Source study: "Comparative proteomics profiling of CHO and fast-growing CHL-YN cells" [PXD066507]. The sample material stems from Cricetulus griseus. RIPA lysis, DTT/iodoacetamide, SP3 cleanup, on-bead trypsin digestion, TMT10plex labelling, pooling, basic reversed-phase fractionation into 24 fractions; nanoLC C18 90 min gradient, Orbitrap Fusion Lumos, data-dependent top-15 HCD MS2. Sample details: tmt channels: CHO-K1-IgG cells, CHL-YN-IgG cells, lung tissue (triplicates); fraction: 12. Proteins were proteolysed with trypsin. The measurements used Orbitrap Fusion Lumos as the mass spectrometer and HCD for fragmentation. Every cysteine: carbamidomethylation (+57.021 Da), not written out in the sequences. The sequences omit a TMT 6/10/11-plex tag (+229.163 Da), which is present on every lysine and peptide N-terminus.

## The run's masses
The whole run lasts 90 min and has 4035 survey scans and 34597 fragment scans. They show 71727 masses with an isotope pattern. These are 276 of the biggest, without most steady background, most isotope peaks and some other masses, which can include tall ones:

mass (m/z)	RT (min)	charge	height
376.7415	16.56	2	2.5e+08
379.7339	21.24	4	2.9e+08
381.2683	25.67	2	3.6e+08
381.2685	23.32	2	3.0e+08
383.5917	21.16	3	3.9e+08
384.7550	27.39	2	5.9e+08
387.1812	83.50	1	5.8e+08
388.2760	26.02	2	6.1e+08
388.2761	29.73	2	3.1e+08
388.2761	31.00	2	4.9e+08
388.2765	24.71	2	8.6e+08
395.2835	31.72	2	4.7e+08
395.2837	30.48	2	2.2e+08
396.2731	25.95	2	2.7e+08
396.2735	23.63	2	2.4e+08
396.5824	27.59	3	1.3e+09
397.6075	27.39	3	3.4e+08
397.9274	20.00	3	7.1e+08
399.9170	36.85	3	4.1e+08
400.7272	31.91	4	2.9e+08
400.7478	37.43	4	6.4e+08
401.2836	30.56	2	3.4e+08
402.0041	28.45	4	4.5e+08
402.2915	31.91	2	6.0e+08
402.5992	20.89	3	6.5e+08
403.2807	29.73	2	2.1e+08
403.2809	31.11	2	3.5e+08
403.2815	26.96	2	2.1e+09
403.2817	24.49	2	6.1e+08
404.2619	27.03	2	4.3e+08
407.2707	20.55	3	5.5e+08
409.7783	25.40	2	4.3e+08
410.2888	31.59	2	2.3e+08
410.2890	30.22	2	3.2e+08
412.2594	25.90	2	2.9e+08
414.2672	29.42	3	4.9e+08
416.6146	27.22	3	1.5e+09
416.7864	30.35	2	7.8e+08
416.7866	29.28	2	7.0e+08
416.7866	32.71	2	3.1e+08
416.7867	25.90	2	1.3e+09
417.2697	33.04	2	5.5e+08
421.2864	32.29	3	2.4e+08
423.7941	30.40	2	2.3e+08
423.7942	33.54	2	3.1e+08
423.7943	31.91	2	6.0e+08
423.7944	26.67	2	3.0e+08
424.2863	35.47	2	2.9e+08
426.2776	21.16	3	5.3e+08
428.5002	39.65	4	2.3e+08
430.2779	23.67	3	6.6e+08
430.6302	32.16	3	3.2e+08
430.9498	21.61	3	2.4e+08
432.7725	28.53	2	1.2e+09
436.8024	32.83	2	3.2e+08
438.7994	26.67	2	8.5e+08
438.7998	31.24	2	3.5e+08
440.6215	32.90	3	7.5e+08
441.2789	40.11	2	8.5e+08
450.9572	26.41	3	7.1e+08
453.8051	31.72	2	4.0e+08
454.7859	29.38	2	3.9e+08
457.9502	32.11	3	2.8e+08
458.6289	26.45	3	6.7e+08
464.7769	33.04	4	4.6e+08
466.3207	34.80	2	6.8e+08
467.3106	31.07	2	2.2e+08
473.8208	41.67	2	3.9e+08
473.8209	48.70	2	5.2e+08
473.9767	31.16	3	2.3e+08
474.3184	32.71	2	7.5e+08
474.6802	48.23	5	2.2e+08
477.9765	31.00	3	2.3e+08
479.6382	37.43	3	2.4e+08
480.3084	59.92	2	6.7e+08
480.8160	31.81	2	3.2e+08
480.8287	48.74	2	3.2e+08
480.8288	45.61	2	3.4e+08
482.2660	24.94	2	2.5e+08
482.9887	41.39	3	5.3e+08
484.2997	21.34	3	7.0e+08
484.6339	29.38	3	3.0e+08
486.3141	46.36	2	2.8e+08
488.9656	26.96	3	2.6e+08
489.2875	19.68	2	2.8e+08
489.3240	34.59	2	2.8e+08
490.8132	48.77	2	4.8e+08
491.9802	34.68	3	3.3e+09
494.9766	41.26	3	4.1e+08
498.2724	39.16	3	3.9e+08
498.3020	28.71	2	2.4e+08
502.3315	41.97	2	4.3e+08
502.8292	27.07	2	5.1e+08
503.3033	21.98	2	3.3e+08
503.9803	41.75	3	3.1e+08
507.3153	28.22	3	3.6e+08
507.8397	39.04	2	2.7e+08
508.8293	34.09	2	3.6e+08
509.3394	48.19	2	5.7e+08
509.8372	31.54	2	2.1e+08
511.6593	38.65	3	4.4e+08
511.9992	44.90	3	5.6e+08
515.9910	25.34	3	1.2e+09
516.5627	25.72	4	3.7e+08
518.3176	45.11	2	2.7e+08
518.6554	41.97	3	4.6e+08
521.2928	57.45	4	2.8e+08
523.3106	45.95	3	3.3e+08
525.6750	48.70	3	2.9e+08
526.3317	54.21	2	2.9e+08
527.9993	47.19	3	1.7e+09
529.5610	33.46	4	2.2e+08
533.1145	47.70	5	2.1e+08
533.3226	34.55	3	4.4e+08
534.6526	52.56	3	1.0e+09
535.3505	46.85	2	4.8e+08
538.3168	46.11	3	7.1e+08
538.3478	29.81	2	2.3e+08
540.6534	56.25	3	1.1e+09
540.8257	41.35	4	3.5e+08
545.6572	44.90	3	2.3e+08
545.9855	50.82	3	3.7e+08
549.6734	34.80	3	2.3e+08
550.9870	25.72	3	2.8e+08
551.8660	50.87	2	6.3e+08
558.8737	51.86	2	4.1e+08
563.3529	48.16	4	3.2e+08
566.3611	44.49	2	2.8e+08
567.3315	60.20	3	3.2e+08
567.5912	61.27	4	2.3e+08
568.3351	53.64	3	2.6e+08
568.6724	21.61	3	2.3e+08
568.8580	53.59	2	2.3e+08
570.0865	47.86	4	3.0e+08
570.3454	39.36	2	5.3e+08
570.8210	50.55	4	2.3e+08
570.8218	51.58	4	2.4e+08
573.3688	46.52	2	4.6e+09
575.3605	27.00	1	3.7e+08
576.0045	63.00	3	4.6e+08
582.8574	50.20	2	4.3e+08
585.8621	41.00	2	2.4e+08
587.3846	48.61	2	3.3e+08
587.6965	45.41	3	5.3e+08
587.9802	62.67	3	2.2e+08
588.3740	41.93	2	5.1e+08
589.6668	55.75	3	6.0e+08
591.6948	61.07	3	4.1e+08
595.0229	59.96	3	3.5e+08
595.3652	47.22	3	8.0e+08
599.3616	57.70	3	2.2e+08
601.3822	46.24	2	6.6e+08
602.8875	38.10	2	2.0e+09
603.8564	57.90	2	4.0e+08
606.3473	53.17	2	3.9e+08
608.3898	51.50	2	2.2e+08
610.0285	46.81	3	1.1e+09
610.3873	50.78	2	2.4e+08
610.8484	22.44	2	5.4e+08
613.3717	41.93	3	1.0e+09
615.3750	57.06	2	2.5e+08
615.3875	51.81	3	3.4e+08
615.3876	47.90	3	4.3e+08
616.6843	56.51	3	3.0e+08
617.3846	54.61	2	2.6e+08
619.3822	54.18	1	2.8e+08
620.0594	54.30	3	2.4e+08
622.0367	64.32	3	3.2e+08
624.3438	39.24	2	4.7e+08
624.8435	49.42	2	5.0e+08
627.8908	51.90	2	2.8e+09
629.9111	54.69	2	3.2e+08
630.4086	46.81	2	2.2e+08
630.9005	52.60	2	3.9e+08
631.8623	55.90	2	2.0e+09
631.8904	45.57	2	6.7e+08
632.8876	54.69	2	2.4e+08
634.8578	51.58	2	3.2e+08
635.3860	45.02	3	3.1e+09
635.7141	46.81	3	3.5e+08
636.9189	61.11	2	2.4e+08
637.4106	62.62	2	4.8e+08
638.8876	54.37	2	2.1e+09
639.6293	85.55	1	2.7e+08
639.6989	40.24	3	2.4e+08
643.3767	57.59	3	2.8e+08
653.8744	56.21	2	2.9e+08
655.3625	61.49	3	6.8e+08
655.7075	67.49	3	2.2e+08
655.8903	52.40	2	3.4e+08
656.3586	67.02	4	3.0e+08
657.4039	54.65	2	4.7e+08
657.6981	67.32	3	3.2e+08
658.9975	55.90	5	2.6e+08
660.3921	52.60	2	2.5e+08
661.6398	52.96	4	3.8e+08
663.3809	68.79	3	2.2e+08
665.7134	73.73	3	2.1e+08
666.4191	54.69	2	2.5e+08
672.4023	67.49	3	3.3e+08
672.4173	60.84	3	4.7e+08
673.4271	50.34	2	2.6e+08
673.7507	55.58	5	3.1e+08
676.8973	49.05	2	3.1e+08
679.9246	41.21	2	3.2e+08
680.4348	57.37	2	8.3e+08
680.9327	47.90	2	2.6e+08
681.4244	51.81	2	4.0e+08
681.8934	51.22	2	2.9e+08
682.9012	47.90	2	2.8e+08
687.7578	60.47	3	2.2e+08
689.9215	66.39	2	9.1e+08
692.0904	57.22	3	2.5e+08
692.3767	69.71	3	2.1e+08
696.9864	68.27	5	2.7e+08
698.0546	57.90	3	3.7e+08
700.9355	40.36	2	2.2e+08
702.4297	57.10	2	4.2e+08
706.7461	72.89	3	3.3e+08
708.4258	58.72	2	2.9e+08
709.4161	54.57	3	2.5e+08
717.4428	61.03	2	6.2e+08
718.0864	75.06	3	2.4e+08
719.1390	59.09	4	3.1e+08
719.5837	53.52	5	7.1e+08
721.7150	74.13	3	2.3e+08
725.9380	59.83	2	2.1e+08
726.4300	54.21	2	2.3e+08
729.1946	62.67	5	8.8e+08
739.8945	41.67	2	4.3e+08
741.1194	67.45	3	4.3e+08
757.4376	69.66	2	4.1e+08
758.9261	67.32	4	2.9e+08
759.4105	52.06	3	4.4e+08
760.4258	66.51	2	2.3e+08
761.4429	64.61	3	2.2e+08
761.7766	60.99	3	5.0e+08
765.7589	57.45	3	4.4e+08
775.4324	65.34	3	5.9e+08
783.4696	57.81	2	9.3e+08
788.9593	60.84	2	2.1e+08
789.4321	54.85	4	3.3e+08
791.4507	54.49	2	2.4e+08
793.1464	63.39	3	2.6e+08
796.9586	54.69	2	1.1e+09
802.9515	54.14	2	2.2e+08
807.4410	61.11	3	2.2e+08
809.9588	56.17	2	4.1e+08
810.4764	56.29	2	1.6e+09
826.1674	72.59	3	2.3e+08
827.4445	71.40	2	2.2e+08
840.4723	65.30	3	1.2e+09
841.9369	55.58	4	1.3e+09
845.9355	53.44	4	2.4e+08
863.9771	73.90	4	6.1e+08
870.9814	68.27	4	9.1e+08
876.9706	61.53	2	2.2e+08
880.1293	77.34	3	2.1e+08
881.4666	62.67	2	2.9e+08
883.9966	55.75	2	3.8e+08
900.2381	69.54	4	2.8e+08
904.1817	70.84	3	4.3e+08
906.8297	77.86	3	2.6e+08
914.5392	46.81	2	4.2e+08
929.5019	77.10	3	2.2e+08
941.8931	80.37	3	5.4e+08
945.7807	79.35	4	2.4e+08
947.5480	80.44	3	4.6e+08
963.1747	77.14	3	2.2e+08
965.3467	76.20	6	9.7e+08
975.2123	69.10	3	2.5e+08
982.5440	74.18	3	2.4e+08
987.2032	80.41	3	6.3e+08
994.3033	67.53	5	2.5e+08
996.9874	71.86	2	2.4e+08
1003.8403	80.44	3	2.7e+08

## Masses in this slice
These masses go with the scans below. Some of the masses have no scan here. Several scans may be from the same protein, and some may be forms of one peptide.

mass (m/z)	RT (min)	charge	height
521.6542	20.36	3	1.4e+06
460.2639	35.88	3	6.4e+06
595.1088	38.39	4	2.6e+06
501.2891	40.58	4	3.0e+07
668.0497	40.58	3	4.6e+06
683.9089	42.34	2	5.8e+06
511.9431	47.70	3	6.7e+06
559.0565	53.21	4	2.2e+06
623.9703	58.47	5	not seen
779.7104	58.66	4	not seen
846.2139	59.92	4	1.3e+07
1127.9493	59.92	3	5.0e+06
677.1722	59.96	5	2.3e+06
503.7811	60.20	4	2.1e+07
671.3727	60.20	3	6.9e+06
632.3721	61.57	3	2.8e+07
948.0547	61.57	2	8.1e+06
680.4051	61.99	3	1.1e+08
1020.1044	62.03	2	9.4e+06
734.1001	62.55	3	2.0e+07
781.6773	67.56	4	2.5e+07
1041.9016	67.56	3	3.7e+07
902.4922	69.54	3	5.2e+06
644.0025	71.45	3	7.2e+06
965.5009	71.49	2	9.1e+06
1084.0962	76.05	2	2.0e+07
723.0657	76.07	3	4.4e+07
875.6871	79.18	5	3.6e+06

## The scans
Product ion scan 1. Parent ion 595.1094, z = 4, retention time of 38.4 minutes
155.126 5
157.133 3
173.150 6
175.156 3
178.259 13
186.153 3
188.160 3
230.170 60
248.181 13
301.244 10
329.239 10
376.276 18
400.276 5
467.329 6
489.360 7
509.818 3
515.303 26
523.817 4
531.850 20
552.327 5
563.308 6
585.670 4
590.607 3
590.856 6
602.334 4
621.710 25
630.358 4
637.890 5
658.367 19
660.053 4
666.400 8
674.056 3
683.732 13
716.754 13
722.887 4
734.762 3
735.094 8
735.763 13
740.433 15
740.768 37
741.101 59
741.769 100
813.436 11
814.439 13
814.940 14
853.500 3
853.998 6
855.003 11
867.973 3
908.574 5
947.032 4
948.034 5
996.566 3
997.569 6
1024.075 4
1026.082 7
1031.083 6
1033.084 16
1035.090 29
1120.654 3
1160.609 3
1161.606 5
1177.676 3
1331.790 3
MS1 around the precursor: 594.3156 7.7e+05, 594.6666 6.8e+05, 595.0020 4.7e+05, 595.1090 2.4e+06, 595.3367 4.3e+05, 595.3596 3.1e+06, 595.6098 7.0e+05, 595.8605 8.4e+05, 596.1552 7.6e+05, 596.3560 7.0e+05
Candidates: {"VADSSKGPDESKIK": 0.99}
Fragment assignments: intact tag 230.170 | b3 515.303 | y11 3+ 621.710 | y5 2+ 531.850 | b9 2+ 658.367 | y1 376.276 | y13 3+ 683.732 | b1 329.239 | a1 301.244 | y8 2+ 666.400 | y2 489.360 | y4 2+ 467.329 | prec-NH3 4+ 590.856 | b2 400.276 | y7 2+ 637.890 | b7 2+ 552.327 | y12 3+ 660.053 | b6 2+ 523.817 | b12 3+ 630.358 | b10 2+ 722.887 | b4 602.334 | y8 1331.790 | prec-H2O 4+ 590.607

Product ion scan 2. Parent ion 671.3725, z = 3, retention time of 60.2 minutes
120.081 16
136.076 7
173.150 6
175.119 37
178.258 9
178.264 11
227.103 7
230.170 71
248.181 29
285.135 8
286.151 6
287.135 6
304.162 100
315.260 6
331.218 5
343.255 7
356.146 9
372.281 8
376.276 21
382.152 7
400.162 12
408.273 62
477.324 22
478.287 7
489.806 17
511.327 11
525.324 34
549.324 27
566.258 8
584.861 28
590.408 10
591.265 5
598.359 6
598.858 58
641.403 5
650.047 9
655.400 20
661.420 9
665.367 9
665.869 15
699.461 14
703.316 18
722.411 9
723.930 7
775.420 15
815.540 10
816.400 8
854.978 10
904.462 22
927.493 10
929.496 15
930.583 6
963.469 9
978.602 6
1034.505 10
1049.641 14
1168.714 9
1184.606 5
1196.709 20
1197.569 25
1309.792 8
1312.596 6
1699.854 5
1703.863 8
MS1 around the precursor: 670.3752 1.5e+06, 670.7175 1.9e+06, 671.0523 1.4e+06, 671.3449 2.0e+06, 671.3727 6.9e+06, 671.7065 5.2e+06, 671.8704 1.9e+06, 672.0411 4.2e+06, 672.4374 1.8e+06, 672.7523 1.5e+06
Candidates: {"LKDYAFIHFDER": 0.99}
Fragment assignments: y2 304.162 | intact tag 230.170 | b3 2+ 408.273 | b6 2+ 598.858 | y1 175.119 | b5 2+ 525.324 | y9 1197.569 | b7 2+ 655.400 | b6 1196.709 | y5 703.316 | b4 2+ 489.806 | F immonium 120.081 | b5 1049.641 | int(HFD) 400.162 | b10 2+ 854.978 | y8 1034.505 | b3 815.540 | prec-H2O 3+ 665.367 | a6 1168.714 | y7 963.469 | b7 1309.792 | y6 816.400 | int(HF) 285.135 | y4 566.258 | b1 343.255 | Y immonium 136.076 | b8 2+ 723.930 | a1 315.260 | b4 978.602 | y2-NH3 287.135 | y10 1312.596 | y2-H2O 286.151

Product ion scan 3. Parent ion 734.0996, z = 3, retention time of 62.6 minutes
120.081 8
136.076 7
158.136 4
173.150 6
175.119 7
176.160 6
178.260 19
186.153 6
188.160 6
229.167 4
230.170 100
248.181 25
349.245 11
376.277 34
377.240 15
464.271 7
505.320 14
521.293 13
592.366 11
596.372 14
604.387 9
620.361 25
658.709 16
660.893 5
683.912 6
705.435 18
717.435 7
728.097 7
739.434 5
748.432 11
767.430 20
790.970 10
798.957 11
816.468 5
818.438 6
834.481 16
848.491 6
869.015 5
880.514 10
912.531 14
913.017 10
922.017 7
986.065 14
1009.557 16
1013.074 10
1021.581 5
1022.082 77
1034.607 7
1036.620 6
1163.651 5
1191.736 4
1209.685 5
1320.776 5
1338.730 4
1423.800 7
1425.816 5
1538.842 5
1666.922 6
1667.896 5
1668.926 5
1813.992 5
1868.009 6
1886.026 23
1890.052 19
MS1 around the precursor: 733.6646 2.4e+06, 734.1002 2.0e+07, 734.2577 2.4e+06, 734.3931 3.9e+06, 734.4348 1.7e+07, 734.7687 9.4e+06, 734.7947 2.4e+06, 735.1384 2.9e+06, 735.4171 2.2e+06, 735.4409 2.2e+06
Candidates: {"FSGVFLEKETVEK": 0.99}
Fragment assignments: intact tag 230.170 | y1 376.277 | b4 620.361 | b5 767.430 | y4 705.435 | b7 1009.557 | y5 834.481 | b1 377.240 | y2 505.320 | y12 2+ 912.531 | y6 2+ 596.372 | b3 521.293 | b9 2+ 748.432 | b10 2+ 798.957 | a4 592.366 | a1 349.245 | y9 2+ 790.970 | b12 2+ 913.017 | b6 880.514 | y3 604.387 | F immonium 120.081 | y8 2+ 717.435 | b2 464.271 | prec-H2O 3+ 728.097 | b8 2+ 683.912 | b11 2+ 848.491 | y7 2+ 660.893 | b9-H2O 2+ 739.434 | y11 2+ 869.015 | y7 1320.776 | y5-H2O 816.468 | y6 1191.736

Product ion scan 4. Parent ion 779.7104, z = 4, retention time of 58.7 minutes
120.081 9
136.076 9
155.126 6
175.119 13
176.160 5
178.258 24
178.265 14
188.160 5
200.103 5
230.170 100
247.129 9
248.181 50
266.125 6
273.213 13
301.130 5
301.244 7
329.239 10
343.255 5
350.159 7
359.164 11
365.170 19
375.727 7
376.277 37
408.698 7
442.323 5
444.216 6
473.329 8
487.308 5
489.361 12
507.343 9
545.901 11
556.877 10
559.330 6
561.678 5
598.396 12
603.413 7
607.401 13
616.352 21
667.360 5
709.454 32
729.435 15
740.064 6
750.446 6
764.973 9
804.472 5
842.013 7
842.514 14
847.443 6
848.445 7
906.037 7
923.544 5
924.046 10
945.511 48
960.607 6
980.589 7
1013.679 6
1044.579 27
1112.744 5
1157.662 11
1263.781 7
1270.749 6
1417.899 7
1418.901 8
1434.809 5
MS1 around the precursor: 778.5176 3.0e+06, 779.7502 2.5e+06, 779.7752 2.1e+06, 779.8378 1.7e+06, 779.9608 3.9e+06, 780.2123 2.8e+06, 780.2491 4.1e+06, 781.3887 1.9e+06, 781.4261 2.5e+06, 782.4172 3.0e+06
Candidates: {"VTEGLTDVILYHQPDDKKK": 0.99}
Fragment assignments: intact tag 230.170 | b7 945.511 | y1 376.277 | y6 2+ 709.454 | b8 1044.579 | b4 616.352 | b5 729.435 | y8 2+ M+1 842.514 | y3 2+ 545.901 | b9 1157.662 | y9 2+ M+1 924.046 | b1 329.239 | Y immonium 136.076 | y7-NH3 2+ 764.973 | y6 M+1 1418.901 | a1 301.244 | y8 2+ 842.013 | y6 1417.899 | y4 2+ 603.413 | b10 1270.749 | b3 559.330 | y8 3+ 561.678 | y9 2+ 923.544

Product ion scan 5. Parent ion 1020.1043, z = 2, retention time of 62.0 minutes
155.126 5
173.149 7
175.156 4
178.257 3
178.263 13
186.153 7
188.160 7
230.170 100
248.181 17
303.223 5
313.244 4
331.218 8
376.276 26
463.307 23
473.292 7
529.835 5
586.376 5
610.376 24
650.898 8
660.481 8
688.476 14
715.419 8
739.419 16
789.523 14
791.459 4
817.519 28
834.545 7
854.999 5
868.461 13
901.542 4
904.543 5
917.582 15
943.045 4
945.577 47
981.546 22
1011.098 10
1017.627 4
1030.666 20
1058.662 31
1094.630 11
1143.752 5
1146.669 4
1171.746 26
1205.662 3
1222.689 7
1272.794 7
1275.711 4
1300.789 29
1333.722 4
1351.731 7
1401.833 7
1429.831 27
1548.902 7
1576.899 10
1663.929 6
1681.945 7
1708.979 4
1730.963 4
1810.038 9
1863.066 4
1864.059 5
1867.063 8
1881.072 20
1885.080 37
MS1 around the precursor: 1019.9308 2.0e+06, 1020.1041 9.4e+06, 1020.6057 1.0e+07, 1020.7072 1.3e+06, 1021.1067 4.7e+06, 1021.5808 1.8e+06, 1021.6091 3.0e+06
Candidates: {"TKEQILEEFSK": 0.99}
Fragment assignments: intact tag 230.170 | b4 945.577 | b5 1058.662 | b7 1300.789 | b3 817.519 | b8 1429.831 | b6 1171.746 | y1 376.276 | y3 610.376 | y2 463.307 | y6 981.546 | a5 1030.666 | y4 739.419 | a4 917.582 | a3 789.523 | b2 688.476 | y5 868.461 | y7 1094.630 | b9 1576.899 | prec-H2O 2+ 1011.098 | b8 2+ 715.419 | a2 660.481 | b7 2+ 650.898 | b1 331.218 | y9 1351.731 | y8 1222.689 | a8 1401.833 | a9 1548.902 | a7 1272.794 | b10 1663.929 | a6 1143.752 | b6 2+ 586.376 | b5 2+ 529.835 | y10 2+ 854.999 | a1 303.223 | y10 1708.979 | y9-H2O 1333.722 | y8-NH3 1205.662

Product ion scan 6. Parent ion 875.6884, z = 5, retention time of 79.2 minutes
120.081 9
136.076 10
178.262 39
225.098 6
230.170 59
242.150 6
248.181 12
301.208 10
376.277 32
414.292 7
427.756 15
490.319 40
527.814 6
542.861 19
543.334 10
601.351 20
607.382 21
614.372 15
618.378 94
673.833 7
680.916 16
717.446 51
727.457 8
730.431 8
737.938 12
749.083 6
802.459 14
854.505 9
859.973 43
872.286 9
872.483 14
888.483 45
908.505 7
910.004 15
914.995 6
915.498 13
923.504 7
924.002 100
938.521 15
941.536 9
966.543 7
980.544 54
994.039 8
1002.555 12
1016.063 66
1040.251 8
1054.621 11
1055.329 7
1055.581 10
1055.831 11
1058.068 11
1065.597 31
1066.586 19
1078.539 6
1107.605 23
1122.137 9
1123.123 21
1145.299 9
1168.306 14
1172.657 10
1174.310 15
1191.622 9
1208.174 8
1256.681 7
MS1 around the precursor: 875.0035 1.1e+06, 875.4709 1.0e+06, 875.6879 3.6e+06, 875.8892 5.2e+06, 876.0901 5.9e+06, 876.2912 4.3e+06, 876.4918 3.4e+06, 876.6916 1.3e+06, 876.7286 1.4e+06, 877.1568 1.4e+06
Candidates: {"AIEALKEFNEDGALAVLQQFKDSDLSHVQNK": 0.99}
Fragment assignments: b13 2+ 924.002 | y3 618.378 | b15 2+ 1016.063 | intact tag 230.170 | b14 2+ 980.544 | y4 717.446 | b12 2+ 888.483 | b11 2+ 859.973 | y2 490.319 | y1 376.277 | b16 2+ 1065.597 | b24 3+ 1107.605 | b7 2+ 607.382 | y15 2+ 1123.123 | y3-NH3 601.351 | b6 2+ 542.861 | y14 2+ 1066.586 | b8 2+ 680.916 | b4 614.372 | y12 2+ 938.521 | b26 3+ 1174.310 | y5 2+ 427.756 | b10 2+ 802.459 | prec-NH3 5+ M+1 872.483 | b13-H2O 2+ M+1 915.498 | b9 2+ 737.938 | y13 2+ 1002.555 | y14-NH3 2+ 1058.068 | y7 1054.621 | y16 2+ 1172.657 | b1 301.208 | b3 543.334 | y6 941.536 | b25 3+ 1145.299 | b17 2+ 1122.137 | F immonium 120.081 | y5 854.505 | prec-NH3 5+ 872.286 | y13-NH3 2+ 994.039 | y17 2+ 1208.174 | b22 3+ 1040.251 | b5 727.457 | b2 414.292 | y9 1256.681 | b13-H2O 2+ 914.995 | y7 2+ 527.814 | y15 3+ 749.083 | int(LQ) 242.150 | int(SH) 225.098

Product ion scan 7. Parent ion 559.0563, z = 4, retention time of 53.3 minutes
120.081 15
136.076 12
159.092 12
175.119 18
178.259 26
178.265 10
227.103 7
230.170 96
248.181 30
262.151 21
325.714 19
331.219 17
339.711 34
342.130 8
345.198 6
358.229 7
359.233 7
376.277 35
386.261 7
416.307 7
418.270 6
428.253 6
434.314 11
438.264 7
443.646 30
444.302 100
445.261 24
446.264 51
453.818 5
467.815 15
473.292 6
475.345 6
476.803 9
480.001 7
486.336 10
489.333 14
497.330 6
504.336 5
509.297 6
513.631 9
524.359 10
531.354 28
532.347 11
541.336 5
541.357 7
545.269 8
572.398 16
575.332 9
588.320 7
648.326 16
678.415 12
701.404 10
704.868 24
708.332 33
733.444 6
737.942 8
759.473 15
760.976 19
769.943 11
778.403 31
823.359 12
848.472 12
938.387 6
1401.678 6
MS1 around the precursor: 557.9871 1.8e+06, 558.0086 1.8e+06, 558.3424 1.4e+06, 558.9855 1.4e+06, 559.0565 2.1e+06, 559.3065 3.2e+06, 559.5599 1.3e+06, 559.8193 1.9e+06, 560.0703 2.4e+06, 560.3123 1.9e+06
Candidates: {"TLPHFIKDDYGPESR": 0.99}
Fragment assignments: b2 444.302 | intact tag 230.170 | b4 2+ 339.711 | y6 708.332 | y11 2+ 778.403 | y10 2+ 704.868 | y2 262.151 | y1 175.119 | b1 331.219 | y9 2+ 648.326 | F immonium 120.081 | b4 678.415 | Y immonium 136.076 | y7 823.359 | int(IKDD) 701.404 | y5 545.269 | b3 541.357 | a2 416.307 | int(KDD) 588.320 | y8 938.387 | b9 3+ 509.297 | int(FIKD) 733.444

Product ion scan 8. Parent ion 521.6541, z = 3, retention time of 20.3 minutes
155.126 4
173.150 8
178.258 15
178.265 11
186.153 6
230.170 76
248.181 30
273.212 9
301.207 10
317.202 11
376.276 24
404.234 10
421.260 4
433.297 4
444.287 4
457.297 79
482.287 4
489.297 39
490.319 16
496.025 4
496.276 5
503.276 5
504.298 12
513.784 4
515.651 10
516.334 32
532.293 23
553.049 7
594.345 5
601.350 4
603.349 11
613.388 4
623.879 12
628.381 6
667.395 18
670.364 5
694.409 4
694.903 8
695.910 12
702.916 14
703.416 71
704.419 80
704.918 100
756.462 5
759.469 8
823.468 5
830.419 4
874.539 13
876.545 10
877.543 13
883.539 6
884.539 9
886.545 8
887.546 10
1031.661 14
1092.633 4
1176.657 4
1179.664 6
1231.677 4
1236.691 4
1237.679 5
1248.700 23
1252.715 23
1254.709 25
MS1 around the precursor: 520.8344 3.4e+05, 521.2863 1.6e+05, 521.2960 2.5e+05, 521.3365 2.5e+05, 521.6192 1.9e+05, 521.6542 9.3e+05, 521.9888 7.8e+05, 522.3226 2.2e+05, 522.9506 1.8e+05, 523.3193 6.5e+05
Candidates: {"SSQPSNKK": 0.99}
Fragment assignments: intact tag 230.170 | y5 2+ 516.334 | y1 376.276 | b3 532.293 | y5 1031.661 | y7 2+ 623.879 | a3 504.298 | b1 317.202 | b2 404.234 | prec-H2O 3+ 515.651 | b7 2+ 594.345 | b6 830.419

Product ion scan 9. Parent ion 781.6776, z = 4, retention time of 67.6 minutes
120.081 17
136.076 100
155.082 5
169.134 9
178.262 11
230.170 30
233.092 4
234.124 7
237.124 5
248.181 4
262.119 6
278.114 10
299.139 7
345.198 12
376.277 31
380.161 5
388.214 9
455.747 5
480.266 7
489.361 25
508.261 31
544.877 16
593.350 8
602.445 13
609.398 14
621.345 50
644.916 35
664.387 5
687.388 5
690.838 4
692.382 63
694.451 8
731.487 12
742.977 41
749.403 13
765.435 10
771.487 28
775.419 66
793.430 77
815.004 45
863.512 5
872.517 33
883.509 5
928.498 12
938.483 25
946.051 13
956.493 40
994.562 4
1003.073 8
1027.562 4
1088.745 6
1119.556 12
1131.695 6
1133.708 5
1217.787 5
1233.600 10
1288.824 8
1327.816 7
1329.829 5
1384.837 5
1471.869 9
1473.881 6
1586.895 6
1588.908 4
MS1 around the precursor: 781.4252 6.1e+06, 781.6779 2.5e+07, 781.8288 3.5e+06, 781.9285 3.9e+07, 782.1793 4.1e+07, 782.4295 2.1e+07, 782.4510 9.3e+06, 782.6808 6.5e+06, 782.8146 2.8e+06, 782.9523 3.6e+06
Candidates: {"DYLATYYNFDSGPVAEKEIIK": 0.99}
Fragment assignments: Y immonium 136.076 | b5 793.430 | b5-H2O 775.419 | b4 692.382 | b3 621.345 | y11 2+ 815.004 | y9 2+ 742.977 | b6 956.493 | y7 2+ 644.916 | y12 2+ 872.517 | y1 376.277 | b2 508.261 | intact tag 230.170 | y10 2+ 771.487 | b6-H2O 938.483 | y2 489.361 | F immonium 120.081 | y5 2+ 544.877 | y6 2+ 609.398 | y13 2+ 946.051 | y3 602.445 | b7 1119.556 | b1 345.198 | a6 928.498 | y4 731.487 | int(YN) 278.114 | b8 1233.600 | a5 765.435 | a3 593.350 | y14 2+ 1003.073 | y8 2+ 694.451 | y7 1288.824 | a2 480.266 | int(NF-CO) 234.124 | int(NF) 262.119 | y5 1088.745 | y6 1217.787 | y12-H2O 2+ 863.512 | int(AEKE) 687.388 | a4 664.387 | int(GP) 155.082 | int(PVAEKE) 883.509 | y14-NH3 2+ 994.562

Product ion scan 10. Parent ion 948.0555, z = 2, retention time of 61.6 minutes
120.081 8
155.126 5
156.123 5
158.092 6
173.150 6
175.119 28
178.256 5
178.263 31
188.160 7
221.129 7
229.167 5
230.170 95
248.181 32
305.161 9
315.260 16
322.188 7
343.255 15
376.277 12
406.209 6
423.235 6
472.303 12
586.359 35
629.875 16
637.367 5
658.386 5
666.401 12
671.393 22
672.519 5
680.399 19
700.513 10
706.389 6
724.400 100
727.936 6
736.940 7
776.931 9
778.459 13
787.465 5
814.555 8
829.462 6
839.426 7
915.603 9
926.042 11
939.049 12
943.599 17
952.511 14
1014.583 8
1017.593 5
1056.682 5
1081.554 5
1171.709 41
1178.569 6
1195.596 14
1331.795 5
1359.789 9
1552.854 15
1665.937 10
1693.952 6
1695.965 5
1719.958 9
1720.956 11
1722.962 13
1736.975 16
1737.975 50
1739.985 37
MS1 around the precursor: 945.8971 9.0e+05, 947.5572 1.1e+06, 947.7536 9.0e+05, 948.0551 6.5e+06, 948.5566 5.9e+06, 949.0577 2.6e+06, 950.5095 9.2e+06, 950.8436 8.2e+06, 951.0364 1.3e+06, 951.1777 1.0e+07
Candidates: {"IKNEIDSTLTFR": 0.99}
Fragment assignments: y6 724.400 | intact tag 230.170 | b6 1171.709 | b6 2+ 586.359 | y1 175.119 | b8-H2O 2+ 671.393 | b8 2+ 680.399 | b4 943.599 | b7 2+ 629.875 | a1 315.260 | b1 343.255 | y11 1552.854 | y8 952.511 | y10 1195.596 | b10-H2O 2+ 778.459 | prec-H2O 2+ 939.049 | b2 700.513 | y11 2+ 776.931 | y2-NH3 305.161 | a4 915.603 | b8 1359.789 | F immonium 120.081 | b3 814.555 | b9 2+ 736.940 | y7 839.426 | y2 322.188 | y6-H2O 706.389 | y10-NH3 1178.569 | y3 423.235 | y3-NH3 406.209 | y1-NH3 158.092 | b9-H2O 2+ 727.936 | a2 672.519 | b10 2+ 787.465 | b5 1056.682 | y9 1081.554 | a8 1331.795 | y5 637.367

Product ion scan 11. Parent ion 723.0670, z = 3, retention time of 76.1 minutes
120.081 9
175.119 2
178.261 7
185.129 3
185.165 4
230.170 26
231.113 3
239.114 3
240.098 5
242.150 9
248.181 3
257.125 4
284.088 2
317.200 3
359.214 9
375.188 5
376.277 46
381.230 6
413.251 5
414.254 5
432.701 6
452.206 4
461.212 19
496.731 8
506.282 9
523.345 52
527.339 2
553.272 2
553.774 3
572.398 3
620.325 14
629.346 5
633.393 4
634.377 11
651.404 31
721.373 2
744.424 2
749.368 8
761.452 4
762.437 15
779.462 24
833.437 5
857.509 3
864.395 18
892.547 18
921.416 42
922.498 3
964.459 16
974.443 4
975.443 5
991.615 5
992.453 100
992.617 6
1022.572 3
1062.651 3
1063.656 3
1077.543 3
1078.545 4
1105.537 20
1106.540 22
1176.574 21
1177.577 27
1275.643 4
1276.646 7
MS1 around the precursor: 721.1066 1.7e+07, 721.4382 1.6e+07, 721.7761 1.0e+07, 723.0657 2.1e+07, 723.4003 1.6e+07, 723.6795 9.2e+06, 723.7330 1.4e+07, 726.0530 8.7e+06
Candidates: {"EFNEDGALAVLQQFK": 0.99}
Fragment assignments: b7 992.453 | y2 523.345 | y1 376.277 | b6 921.416 | y3 651.404 | b9 M+1 1177.577 | intact tag 230.170 | y4 779.462 | b8 M+1 1106.540 | b9 1176.574 | b8 1105.537 | y5 892.547 | b5 864.395 | a7 964.459 | y4-NH3 762.437 | b3 620.325 | y3-NH3 634.377 | F immonium 120.081 | b1 359.214 | b2 506.282 | int(LQ) 242.150 | b4 749.368 | y6 M+1 992.617 | b7-H2O M+1 975.443 | y6 991.615 | b10 1275.643 | b7-H2O 974.443 | int(QQ) 257.125 | y4-H2O 761.452 | y3-H2O 633.393 | y7 M+1 1063.656 | int(AL) 185.129 | a8 1077.543 | y7 1062.651 | a4 721.373

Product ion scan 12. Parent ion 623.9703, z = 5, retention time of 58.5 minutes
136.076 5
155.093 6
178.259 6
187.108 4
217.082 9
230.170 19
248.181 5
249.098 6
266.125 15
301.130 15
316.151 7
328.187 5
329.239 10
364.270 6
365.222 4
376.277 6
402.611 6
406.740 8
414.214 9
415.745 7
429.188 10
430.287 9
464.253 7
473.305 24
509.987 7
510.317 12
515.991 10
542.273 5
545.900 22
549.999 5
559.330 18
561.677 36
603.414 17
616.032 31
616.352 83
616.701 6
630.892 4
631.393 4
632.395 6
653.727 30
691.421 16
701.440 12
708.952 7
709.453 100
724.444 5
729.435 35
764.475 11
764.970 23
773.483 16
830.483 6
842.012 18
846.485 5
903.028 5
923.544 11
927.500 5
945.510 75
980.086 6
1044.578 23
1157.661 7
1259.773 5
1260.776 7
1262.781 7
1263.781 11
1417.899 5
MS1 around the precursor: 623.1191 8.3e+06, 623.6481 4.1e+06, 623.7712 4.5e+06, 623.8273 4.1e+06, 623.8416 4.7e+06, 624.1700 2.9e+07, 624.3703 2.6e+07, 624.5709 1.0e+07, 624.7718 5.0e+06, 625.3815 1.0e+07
Same neutral mass as scan 4, at another charge and at about the same time. Recurring here: scan 4's y1, y3 2+, y4 2+, y6, y6 2+, y8 2+, y8 3+ and y9 2+.
Candidates: {"VTEGLTDVILYHQPDDKKK": 0.99}
Fragment assignments: y6 2+ 709.453 | b4 616.352 | b7 945.510 | y8 3+ 561.677 | b5 729.435 | y9 3+ 616.032 | y10 3+ 653.727 | y6 3+ 473.305 | y7-NH3 2+ 764.970 | b8 1044.578 | y3 2+ 545.900 | intact tag 230.170 | b3 559.330 | y8 2+ 842.012 | y4 2+ 603.414 | y11 3+ 691.421 | y7 2+ 773.483 | int(YH) 301.130 | int(HQ) 266.125 | a5 701.440 | y7-H2O 2+ 764.475 | y9 2+ 923.544 | y7 3+ 515.991 | b1 329.239 | int(YHQ) 429.188 | int(LYH) 414.214 | int(TD) 217.082 | b2 430.287 | b9 1157.661 | int(TDV) 316.151 | y10 2+ 980.086 | y4 3+ 402.611 | b6 830.483 | y3 3+ 364.270 | y1 376.277 | Y immonium 136.076 | int(DVI) 328.187 | y6 1417.899 | y12 3+ 724.444 | int(LYHQ) 542.273 | b7-H2O 927.500

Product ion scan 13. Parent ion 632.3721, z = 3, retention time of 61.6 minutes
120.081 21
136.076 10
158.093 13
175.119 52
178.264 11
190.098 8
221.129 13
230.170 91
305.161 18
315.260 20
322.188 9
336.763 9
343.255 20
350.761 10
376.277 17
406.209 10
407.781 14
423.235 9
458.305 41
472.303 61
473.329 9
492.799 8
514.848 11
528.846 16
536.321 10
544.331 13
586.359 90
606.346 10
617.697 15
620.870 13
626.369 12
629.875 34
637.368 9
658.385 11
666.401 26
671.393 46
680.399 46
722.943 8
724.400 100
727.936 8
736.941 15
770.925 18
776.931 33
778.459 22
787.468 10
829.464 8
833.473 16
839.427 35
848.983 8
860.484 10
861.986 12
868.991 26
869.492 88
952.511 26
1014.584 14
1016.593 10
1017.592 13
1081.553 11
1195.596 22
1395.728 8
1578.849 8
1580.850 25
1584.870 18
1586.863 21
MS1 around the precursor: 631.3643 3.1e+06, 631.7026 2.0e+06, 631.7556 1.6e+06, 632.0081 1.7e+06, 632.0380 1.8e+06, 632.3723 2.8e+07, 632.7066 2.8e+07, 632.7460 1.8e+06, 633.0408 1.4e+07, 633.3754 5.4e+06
The same neutral mass as scan 10, in a different charge state and at about the same time. Shared peaks include that scan's y3, y5, y6, y7, y8, y9, y10 and y11 2+.
Candidates: {"IKNEIDSTLTFR": 0.99}
Fragment assignments: y6 724.400 | intact tag 230.170 | b6 2+ 586.359 | b4 2+ 472.303 | y1 175.119 | b8-H2O 2+ 671.393 | b8 2+ 680.399 | y7 839.427 | b7 2+ 629.875 | y11 2+ 776.931 | y8 952.511 | y10 1195.596 | b10-H2O 2+ 778.459 | F immonium 120.081 | a1 315.260 | b1 343.255 | y2-NH3 305.161 | b5 2+ 528.846 | b9 2+ 736.941 | b3 2+ 407.781 | b7-H2O 2+ 620.870 | y1-NH3 158.093 | prec-H2O 3+ 626.369 | y9 1081.553 | y4 536.321 | b2 2+ 350.761 | y3-NH3 406.209 | b10 2+ 787.468 | y3 423.235 | y2 322.188 | y5 637.368 | b9-H2O 2+ 727.936

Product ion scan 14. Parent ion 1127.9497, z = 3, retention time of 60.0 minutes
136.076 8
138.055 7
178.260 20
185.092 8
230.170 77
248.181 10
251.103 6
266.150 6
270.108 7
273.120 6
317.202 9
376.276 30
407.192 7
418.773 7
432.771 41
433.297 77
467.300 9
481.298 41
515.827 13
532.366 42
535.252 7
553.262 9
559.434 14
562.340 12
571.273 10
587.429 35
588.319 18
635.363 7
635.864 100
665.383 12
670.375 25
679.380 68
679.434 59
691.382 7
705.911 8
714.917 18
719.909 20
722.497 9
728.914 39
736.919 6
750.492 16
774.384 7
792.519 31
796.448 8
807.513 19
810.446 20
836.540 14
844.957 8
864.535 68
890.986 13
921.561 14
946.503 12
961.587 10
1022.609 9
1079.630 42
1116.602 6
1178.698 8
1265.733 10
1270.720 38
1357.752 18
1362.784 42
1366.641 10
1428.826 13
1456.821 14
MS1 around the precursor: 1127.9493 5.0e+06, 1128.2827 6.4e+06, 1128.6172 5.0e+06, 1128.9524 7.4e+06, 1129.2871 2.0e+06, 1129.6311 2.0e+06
Candidates: {"KYGGPPPDSVYSGQQPSVGTEIFVGK": 0.99}
Fragment assignments: b8 2+ 635.864 | y2 433.297 | intact tag 230.170 | b4 864.535 | b9 2+ 679.380 | y4 679.434 | y11 1362.784 | y3 532.366 | y8 1079.630 | b4 2+ 432.771 | b5 2+ 481.298 | b10 2+ 728.914 | b8 1270.720 | b1 587.429 | y5 792.519 | y1 376.276 | b9-H2O 2+ 670.375 | b10-H2O 2+ 719.909 | b11 2+ 810.446 | b3 807.513 | b9 1357.752 | b2 750.492 | b10 1456.821 | a1 559.434 | y6 921.561 | a4 836.540 | a10 1428.826 | b14 2+ 946.503 | b5 961.587 | y10 1265.733 | int(PSVGTE) 571.273 | a2 722.497 | y7 1022.609 | Y immonium 136.076 | y9 1178.698 | int(PS) 185.092 | b12-H2O 2+ 844.957 | int(PPPD) 407.192 | int(YS) 251.103 | int(SGQ) 273.120 | y12-H2O 2+ 736.919
Looks chimeric with: SVGDGETVEFDVVEGEK (2+, m/z 1127.58): y3 562.340 | b4 588.319 | y4 691.382 | b6 774.384

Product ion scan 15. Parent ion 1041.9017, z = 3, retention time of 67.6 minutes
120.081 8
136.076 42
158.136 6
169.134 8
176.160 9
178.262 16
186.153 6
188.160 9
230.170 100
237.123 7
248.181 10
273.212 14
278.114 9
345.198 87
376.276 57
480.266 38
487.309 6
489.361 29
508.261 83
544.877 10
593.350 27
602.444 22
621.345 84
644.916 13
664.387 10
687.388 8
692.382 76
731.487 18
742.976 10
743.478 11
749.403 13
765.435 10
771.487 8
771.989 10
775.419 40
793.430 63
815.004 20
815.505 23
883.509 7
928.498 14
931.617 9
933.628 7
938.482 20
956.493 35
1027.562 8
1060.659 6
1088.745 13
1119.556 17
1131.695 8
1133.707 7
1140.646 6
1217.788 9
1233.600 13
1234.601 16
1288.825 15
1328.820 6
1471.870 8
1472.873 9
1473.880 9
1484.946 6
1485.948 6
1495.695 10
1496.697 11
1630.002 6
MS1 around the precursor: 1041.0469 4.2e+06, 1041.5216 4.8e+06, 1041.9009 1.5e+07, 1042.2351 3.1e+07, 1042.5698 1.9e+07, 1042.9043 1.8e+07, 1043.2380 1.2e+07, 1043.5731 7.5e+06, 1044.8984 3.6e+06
Same neutral mass as scan 9, at another charge and at about the same time. Recurring here: that scan's y5, y5 2+, y6, y7, y7 2+, y9 2+, y10 2+ and y11 2+.
Candidates: {"DYLATYYNFDSGPVAEKEIIK": 0.99}
Fragment assignments: intact tag 230.170 | b1 345.198 | b3 621.345 | b2 508.261 | b4 692.382 | b5 793.430 | y1 376.276 | Y immonium 136.076 | b5-H2O 775.419 | a2 480.266 | b6 956.493 | y2 489.361 | a3 593.350 | y11 2+ M+1 815.505 | y3 602.444 | b6-H2O 938.482 | y11 2+ 815.004 | y4 731.487 | b7 1119.556 | b8 M+1 1234.601 | y7 1288.825 | a6 928.498 | y5 1088.745 | b8 1233.600 | y7 2+ 644.916 | b10 M+1 1496.697 | y9 2+ M+1 743.478 | a5 765.435 | y9 2+ 742.976 | y5 2+ 544.877 | y10 2+ M+1 771.989 | a4 664.387 | b10 1495.695 | y6 1217.788 | int(YN) 278.114 | y10 2+ 771.487 | F immonium 120.081 | int(AEKE) 687.388 | int(PVAEKE) 883.509 | int(EK) 487.309 | y9 M+1 1485.948 | y9 1484.946

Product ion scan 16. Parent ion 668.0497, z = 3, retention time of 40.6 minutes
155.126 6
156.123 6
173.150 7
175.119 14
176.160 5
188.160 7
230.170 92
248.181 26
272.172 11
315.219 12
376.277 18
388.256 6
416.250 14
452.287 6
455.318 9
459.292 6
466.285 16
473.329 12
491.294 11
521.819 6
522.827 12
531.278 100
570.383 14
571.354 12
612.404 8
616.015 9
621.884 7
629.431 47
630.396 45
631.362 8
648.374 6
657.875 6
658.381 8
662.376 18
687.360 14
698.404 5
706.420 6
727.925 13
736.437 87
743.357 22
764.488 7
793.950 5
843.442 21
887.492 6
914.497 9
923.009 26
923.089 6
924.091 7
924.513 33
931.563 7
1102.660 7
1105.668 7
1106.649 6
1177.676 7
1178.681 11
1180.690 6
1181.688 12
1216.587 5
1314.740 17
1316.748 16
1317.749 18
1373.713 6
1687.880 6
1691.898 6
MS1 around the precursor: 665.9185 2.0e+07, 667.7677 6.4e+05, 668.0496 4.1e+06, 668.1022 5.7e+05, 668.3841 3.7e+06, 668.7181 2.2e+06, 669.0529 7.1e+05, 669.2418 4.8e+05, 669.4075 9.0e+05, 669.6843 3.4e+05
Candidates: {"WDPDKTGDKPR": 0.99}
Fragment assignments: b2 531.278 | intact tag 230.170 | y9 2+ 736.437 | y3 629.431 | y7 2+ 630.396 | b4 743.357 | int(PDKTGD) 843.442 | prec-NH3 3+ 662.376 | b1 416.250 | y1 175.119 | b8 2+ 687.360 | y9-NH3 2+ 727.925 | y3 2+ 315.219 | y9 3+ 491.294 | y2 272.172 | int(KP) 455.318 | y3-NH3 612.404 | int(DKTG) 631.362 | y7-NH3 2+ 621.884 | b8 1373.713 | a1 388.256 | y10 2+ 793.950

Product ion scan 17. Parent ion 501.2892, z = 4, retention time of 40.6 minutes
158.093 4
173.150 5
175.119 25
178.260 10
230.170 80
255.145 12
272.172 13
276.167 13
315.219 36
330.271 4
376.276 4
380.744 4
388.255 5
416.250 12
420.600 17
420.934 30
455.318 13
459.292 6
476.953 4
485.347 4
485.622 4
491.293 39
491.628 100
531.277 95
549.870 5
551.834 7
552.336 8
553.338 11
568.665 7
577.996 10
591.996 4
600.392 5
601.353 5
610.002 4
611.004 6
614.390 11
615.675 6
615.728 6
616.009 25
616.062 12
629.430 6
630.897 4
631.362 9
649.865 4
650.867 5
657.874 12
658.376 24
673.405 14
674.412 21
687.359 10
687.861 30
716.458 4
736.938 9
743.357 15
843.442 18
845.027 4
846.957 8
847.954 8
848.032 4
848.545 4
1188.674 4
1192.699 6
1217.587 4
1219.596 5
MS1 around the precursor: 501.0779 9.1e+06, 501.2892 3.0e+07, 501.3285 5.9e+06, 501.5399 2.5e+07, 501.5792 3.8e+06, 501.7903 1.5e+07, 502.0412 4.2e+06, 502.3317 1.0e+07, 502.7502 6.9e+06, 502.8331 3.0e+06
Same neutral mass as scan 16, at another charge and at about the same time. Shared peaks include that scan's b2, b4, b8 2+, y1, y2, y3, y3 2+ and y9 3+.
Candidates: {"WDPDKTGDKPR": 0.99}
Fragment assignments: b2 531.277 | intact tag 230.170 | y9 3+ 491.293 | y3 2+ 315.219 | y1 175.119 | int(PDKTGD) 843.442 | y7 3+ 420.600 | b4 743.357 | y2 272.172 | b1 416.250 | y2-NH3 255.145 | b8 2+ 687.359 | int(DKTG) 631.362 | y3 629.430 | a1 388.255 | y1-NH3 158.093

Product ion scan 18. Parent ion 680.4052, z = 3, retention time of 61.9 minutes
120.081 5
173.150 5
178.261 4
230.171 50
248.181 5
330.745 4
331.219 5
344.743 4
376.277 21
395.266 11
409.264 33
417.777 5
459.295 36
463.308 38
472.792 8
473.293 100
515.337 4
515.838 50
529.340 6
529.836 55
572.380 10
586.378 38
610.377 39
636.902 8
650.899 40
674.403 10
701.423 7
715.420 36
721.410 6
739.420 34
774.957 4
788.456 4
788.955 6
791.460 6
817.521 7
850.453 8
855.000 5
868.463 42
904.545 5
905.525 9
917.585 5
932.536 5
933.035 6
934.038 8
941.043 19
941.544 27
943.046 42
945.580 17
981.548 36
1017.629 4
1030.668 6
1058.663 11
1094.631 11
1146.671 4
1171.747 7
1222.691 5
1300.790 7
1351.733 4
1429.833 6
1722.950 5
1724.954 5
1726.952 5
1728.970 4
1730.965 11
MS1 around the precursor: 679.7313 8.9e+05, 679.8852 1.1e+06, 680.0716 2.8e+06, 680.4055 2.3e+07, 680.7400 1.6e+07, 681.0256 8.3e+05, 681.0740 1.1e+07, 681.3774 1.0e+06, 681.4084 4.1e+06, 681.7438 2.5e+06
Same neutral mass as scan 5, at another charge and at about the same time. The peaks in common include scan 5's y3, y4, y5, y6, y7, y8, y9 and y10 2+.
Candidates: {"TKEQILEEFSK": 0.99}
Fragment assignments: b4 2+ 473.293 | b5 2+ 529.836 | intact tag 230.171 | y5 868.463 | b7 2+ 650.899 | y3 610.377 | b6 2+ 586.378 | y2 463.308 | y6 981.548 | b8 2+ 715.420 | y4 739.420 | b3 2+ 409.264 | y1 376.277 | b4 945.580 | y7 1094.631 | b5 1058.663 | prec-H2O 3+ 674.403 | y5-H2O 850.453 | b3 817.521 | b6 1171.747 | b7 1300.790 | y4-H2O 721.410 | b8 1429.833 | b9 2+ 788.955 | a5 1030.668 | y8 1222.691 | b1 331.219 | a4 917.585 | y10 2+ 855.000 | F immonium 120.081 | y9 1351.733 | b2 2+ 344.743

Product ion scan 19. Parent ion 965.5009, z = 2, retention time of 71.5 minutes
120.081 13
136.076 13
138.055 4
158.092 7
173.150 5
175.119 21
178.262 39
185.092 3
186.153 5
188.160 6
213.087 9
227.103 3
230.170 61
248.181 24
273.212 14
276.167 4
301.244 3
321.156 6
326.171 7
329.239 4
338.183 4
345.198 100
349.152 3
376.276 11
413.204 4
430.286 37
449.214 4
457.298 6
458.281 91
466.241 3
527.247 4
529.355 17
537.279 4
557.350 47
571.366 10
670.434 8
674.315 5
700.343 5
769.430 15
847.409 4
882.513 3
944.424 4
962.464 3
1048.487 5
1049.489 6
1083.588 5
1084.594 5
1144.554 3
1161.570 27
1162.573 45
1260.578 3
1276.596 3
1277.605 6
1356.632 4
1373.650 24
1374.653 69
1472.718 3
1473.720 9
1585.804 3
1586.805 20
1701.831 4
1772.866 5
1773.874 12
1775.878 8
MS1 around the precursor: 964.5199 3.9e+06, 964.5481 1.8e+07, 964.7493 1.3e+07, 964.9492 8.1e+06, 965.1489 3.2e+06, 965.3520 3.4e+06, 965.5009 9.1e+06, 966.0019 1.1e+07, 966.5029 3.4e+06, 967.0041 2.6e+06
Candidates: {"DLVPDLSNFYAQYR": 0.99}
Fragment assignments: b1 345.198 | b2 458.281 | intact tag 230.170 | b3 557.350 | a2 430.286 | y9 1161.570 | y11 1373.650 | y1 175.119 | a3 529.355 | b5 769.430 | Y immonium 136.076 | F immonium 120.081 | int(PD) 213.087 | y1-NH3 158.092 | int(PDL) 326.171 | y2-NH3 321.156 | int(PDLSNF) 674.315 | y5 700.343 | b8 M+1 1084.594 | b8 1083.588 | y8 1048.487 | y4 537.279 | y2 338.183 | int(PDLS) 413.204 | y11-NH3 1356.632 | y3-NH3 449.214 | int(PDLSN) 527.247 | y7-NH3 944.424 | y6 847.409 | int(SNF) 349.152 | y3 466.241 | y10 1276.596 | b6 882.513 | int(PD-CO) 185.092 | y12 1472.718 | y13 1585.804

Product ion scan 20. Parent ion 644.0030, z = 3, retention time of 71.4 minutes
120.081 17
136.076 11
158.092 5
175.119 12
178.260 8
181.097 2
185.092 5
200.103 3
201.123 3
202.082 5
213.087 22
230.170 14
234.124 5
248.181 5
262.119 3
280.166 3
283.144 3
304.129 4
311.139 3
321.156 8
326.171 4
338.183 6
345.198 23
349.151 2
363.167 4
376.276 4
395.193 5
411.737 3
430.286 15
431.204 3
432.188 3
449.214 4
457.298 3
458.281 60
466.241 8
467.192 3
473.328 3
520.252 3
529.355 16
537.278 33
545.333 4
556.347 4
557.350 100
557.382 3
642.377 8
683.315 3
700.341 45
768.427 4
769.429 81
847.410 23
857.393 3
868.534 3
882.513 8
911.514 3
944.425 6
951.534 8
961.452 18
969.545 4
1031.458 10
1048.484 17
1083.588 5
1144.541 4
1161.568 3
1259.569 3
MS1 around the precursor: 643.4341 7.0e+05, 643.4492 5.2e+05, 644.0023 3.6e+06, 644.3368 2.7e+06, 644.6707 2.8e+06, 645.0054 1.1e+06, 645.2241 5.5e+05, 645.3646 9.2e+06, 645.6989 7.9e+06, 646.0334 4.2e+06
Same neutral mass as scan 19, at another charge and at about the same time. Recurring here: that scan's y1, y2, y3, y4, y5, y6, y8 and y9.
Candidates: {"DLVPDLSNFYAQYR": 0.99}
Fragment assignments: b3 557.350 | b5 769.429 | b2 458.281 | y5 700.341 | y4 537.278 | y6 847.410 | b1 345.198 | int(PD) 213.087 | y7 961.452 | F immonium 120.081 | y8 1048.484 | a3 529.355 | a2 430.286 | intact tag 230.170 | y1 175.119 | Y immonium 136.076 | y8-NH3 1031.458 | y3 466.241 | b7-H2O 951.534 | b6 882.513 | y2-NH3 321.156 | y2 338.183 | y7-NH3 944.425 | b8 1083.588 | int(SN) 202.082 | int(NF-CO) 234.124 | y1-NH3 158.092 | int(PD-CO) 185.092 | y3-NH3 449.214 | int(YAQ) 363.167 | b7 969.545 | int(PDL) 326.171 | y9-NH3 1144.541 | y5-NH3 683.315 | int(FY-CO) 283.144 | y10-NH3 1259.569 | int(AQ) 200.103 | int(FY) 311.139 | y4-NH3 520.252 | int(LS) 201.123 | int(NF) 262.119 | y9 1161.568 | int(SNF) 349.151

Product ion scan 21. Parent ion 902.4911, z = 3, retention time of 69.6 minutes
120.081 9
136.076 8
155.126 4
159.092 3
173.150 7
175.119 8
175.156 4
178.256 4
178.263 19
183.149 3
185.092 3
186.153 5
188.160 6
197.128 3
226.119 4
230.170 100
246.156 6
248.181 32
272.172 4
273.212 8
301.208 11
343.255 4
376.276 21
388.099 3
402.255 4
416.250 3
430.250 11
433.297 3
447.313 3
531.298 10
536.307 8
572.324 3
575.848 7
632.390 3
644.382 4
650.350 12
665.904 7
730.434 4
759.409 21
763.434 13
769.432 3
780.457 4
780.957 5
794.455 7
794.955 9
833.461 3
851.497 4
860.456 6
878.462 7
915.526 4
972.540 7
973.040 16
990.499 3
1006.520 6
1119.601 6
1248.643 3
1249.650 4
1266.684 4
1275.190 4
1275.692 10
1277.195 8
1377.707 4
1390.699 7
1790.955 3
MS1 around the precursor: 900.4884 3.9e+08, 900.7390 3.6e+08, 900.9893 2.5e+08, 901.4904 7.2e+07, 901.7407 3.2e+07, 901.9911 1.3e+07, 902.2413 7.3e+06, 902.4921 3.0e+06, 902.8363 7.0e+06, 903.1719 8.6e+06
Candidates: no peptide assigned

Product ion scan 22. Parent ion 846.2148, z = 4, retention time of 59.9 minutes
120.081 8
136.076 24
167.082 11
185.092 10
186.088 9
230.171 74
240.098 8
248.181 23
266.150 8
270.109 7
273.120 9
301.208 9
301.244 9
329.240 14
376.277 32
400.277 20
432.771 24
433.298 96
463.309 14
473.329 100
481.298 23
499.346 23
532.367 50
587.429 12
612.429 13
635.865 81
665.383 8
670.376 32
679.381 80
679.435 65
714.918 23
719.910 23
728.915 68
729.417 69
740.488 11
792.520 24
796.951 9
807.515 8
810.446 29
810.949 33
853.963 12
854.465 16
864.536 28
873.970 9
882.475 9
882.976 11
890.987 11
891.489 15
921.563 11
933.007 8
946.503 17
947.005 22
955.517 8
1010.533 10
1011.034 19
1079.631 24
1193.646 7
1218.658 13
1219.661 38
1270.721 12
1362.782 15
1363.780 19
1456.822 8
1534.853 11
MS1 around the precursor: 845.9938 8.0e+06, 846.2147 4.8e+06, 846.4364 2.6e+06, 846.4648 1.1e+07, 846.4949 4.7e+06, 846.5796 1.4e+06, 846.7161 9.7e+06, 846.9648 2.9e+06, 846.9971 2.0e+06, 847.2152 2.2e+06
The same neutral mass as scan 14, in a different charge state and at about the same time. The peaks in common include that scan's y1, y2, y3, y4, y5, y6, y8 and y11.
Candidates: {"KYGGPPPDSVYSGQQPSVGTEIFVGK": 0.99}
Fragment assignments: y2 433.298 | b8 2+ 635.865 | b9 2+ 679.381 | intact tag 230.171 | b10 2+ M+1 729.417 | b10 2+ 728.915 | y4 679.435 | y3 532.367 | b11 2+ M+1 810.949 | y1 376.277 | b9-H2O 2+ 670.376 | b11 2+ 810.446 | b4 864.536 | b4 2+ 432.771 | Y immonium 136.076 | y8 1079.631 | y5 792.520 | b10-H2O 2+ 719.910 | b5 2+ 481.298 | b14 2+ M+1 947.005 | y11 M+1 1363.780 | b15 2+ M+1 1011.034 | b14 2+ 946.503 | b12 2+ M+1 854.465 | y11 1362.782 | b12 2+ 853.963 | b8 1270.721 | b1 587.429 | b13 2+ M+1 882.976 | int(PS-H2O) 167.082 | y6 921.563 | b15 2+ 1010.533 | int(PS) 185.092 | b13 2+ 882.475 | int(GQ) 186.088 | int(SGQ) 273.120 | F immonium 120.081 | b10 1456.822 | b3 807.515

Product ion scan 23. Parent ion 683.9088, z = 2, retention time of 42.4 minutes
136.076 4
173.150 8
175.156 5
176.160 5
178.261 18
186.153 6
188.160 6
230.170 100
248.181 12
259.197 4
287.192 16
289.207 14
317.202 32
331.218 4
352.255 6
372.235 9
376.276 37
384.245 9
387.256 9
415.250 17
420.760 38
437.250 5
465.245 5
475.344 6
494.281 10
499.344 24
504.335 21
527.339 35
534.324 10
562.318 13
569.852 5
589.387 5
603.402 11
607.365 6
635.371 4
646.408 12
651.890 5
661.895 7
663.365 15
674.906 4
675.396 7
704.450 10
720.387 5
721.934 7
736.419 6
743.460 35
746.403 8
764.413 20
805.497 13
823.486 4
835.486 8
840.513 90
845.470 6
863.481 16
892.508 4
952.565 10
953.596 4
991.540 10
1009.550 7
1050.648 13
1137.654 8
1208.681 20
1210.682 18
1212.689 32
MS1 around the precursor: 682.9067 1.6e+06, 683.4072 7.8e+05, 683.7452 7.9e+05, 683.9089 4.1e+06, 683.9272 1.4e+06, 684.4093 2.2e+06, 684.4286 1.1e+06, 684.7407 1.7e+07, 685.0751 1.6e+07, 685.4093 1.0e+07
Candidates: {"GQFTTVQK": 0.99}
Fragment assignments: intact tag 230.170 | y1 376.276 | y2 504.335 | b5 764.413 | b2 415.250 | b1 287.192 | b6 863.481 | b4 663.365 | y5 805.497 | b3 562.318 | y3 603.402 | y4 704.450 | a3 534.324 | y6 952.565 | b7 991.540 | a2 387.256 | a6 835.486 | b5-H2O 746.403 | prec-NH3 2+ 675.396 | b6-H2O 845.470 | a5 736.419 | a4 635.371 | a1 259.197 | prec-H2O 2+ 674.906

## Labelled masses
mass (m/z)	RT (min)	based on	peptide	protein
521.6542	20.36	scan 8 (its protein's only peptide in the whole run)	SSQPSNKK	ArfGAP with FG repeats 2 (A0A8C2MK64) (rests on one peptide)
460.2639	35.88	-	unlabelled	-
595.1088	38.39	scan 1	VADSSKGPDESKIK	Heterogeneous nuclear ribonucleoprotein Q (A0A061I130)
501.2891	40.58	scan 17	WDPDKTGDKPR	Sdhb
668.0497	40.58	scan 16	WDPDKTGDKPR	Sdhb
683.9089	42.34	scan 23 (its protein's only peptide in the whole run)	GQFTTVQK	Prorp (rests on one peptide)
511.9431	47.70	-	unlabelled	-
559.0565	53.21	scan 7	TLPHFIKDDYGPESR	POLR2A
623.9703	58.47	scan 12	VTEGLTDVILYHQPDDKKK	Heterogeneous nuclear ribonucleoprotein Q (A0A061I130)
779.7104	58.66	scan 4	VTEGLTDVILYHQPDDKKK	Heterogeneous nuclear ribonucleoprotein Q (A0A061I130)
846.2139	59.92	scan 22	KYGGPPPDSVYSGQQPSVGTEIFVGK	Heterogeneous nuclear ribonucleoprotein Q (A0A061I130)
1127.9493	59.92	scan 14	KYGGPPPDSVYSGQQPSVGTEIFVGK	Heterogeneous nuclear ribonucleoprotein Q (A0A061I130)
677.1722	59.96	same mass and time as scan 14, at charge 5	KYGGPPPDSVYSGQQPSVGTEIFVGK	Heterogeneous nuclear ribonucleoprotein Q (A0A061I130)
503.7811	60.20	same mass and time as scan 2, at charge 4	LKDYAFIHFDER	Heterogeneous nuclear ribonucleoprotein Q (A0A061I130)
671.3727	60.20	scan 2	LKDYAFIHFDER	Heterogeneous nuclear ribonucleoprotein Q (A0A061I130)
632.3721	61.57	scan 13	IKNEIDSTLTFR	Sdhb
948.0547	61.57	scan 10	IKNEIDSTLTFR	Sdhb
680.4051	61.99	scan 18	TKEQILEEFSK	Heterogeneous nuclear ribonucleoprotein Q (A0A061I130)
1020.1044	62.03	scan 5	TKEQILEEFSK	Heterogeneous nuclear ribonucleoprotein Q (A0A061I130)
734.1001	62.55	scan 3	FSGVFLEKETVEK	Inmt
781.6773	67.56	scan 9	DYLATYYNFDSGPVAEKEIIK	Inmt
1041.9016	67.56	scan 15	DYLATYYNFDSGPVAEKEIIK	Inmt
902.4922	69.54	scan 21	unlabelled	-
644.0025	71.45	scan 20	DLVPDLSNFYAQYR	Sdhb
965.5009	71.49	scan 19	DLVPDLSNFYAQYR	Sdhb
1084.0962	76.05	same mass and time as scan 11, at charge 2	EFNEDGALAVLQQFK	Heterogeneous nuclear ribonucleoprotein Q (A0A061I130)
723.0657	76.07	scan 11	EFNEDGALAVLQQFK	Heterogeneous nuclear ribonucleoprotein Q (A0A061I130)
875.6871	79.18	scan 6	AIEALKEFNEDGALAVLQQFKDSDLSHVQNK	Heterogeneous nuclear ribonucleoprotein Q (A0A061I130)

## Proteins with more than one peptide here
- Scans 1, 2, 4, 5, 6, 11, 12, 14, 18 and 22: 7 peptides of Heterogeneous nuclear ribonucleoprotein Q (H671_4g13231, A0A061I130). These scans cover residues 67-97, 118-131, 149-174, 261-290 and 376-387 of its 568 residues.
- Scans 3, 9 and 15: 2 peptides of Indolethylamine N-methyltransferase (Inmt, G3HJL9). These scans cover residues 20-40 and 212-224 of its 262 residues.
- Scans 10, 13, 16, 17, 19 and 20: 3 peptides of Succinate dehydrogenase [ubiquinone] iron-sulfur subunit, mitochondrial (Sdhb, A0A3L7I8S0). These scans cover residues 53-63, 85-96 and 144-157 of its 286 residues.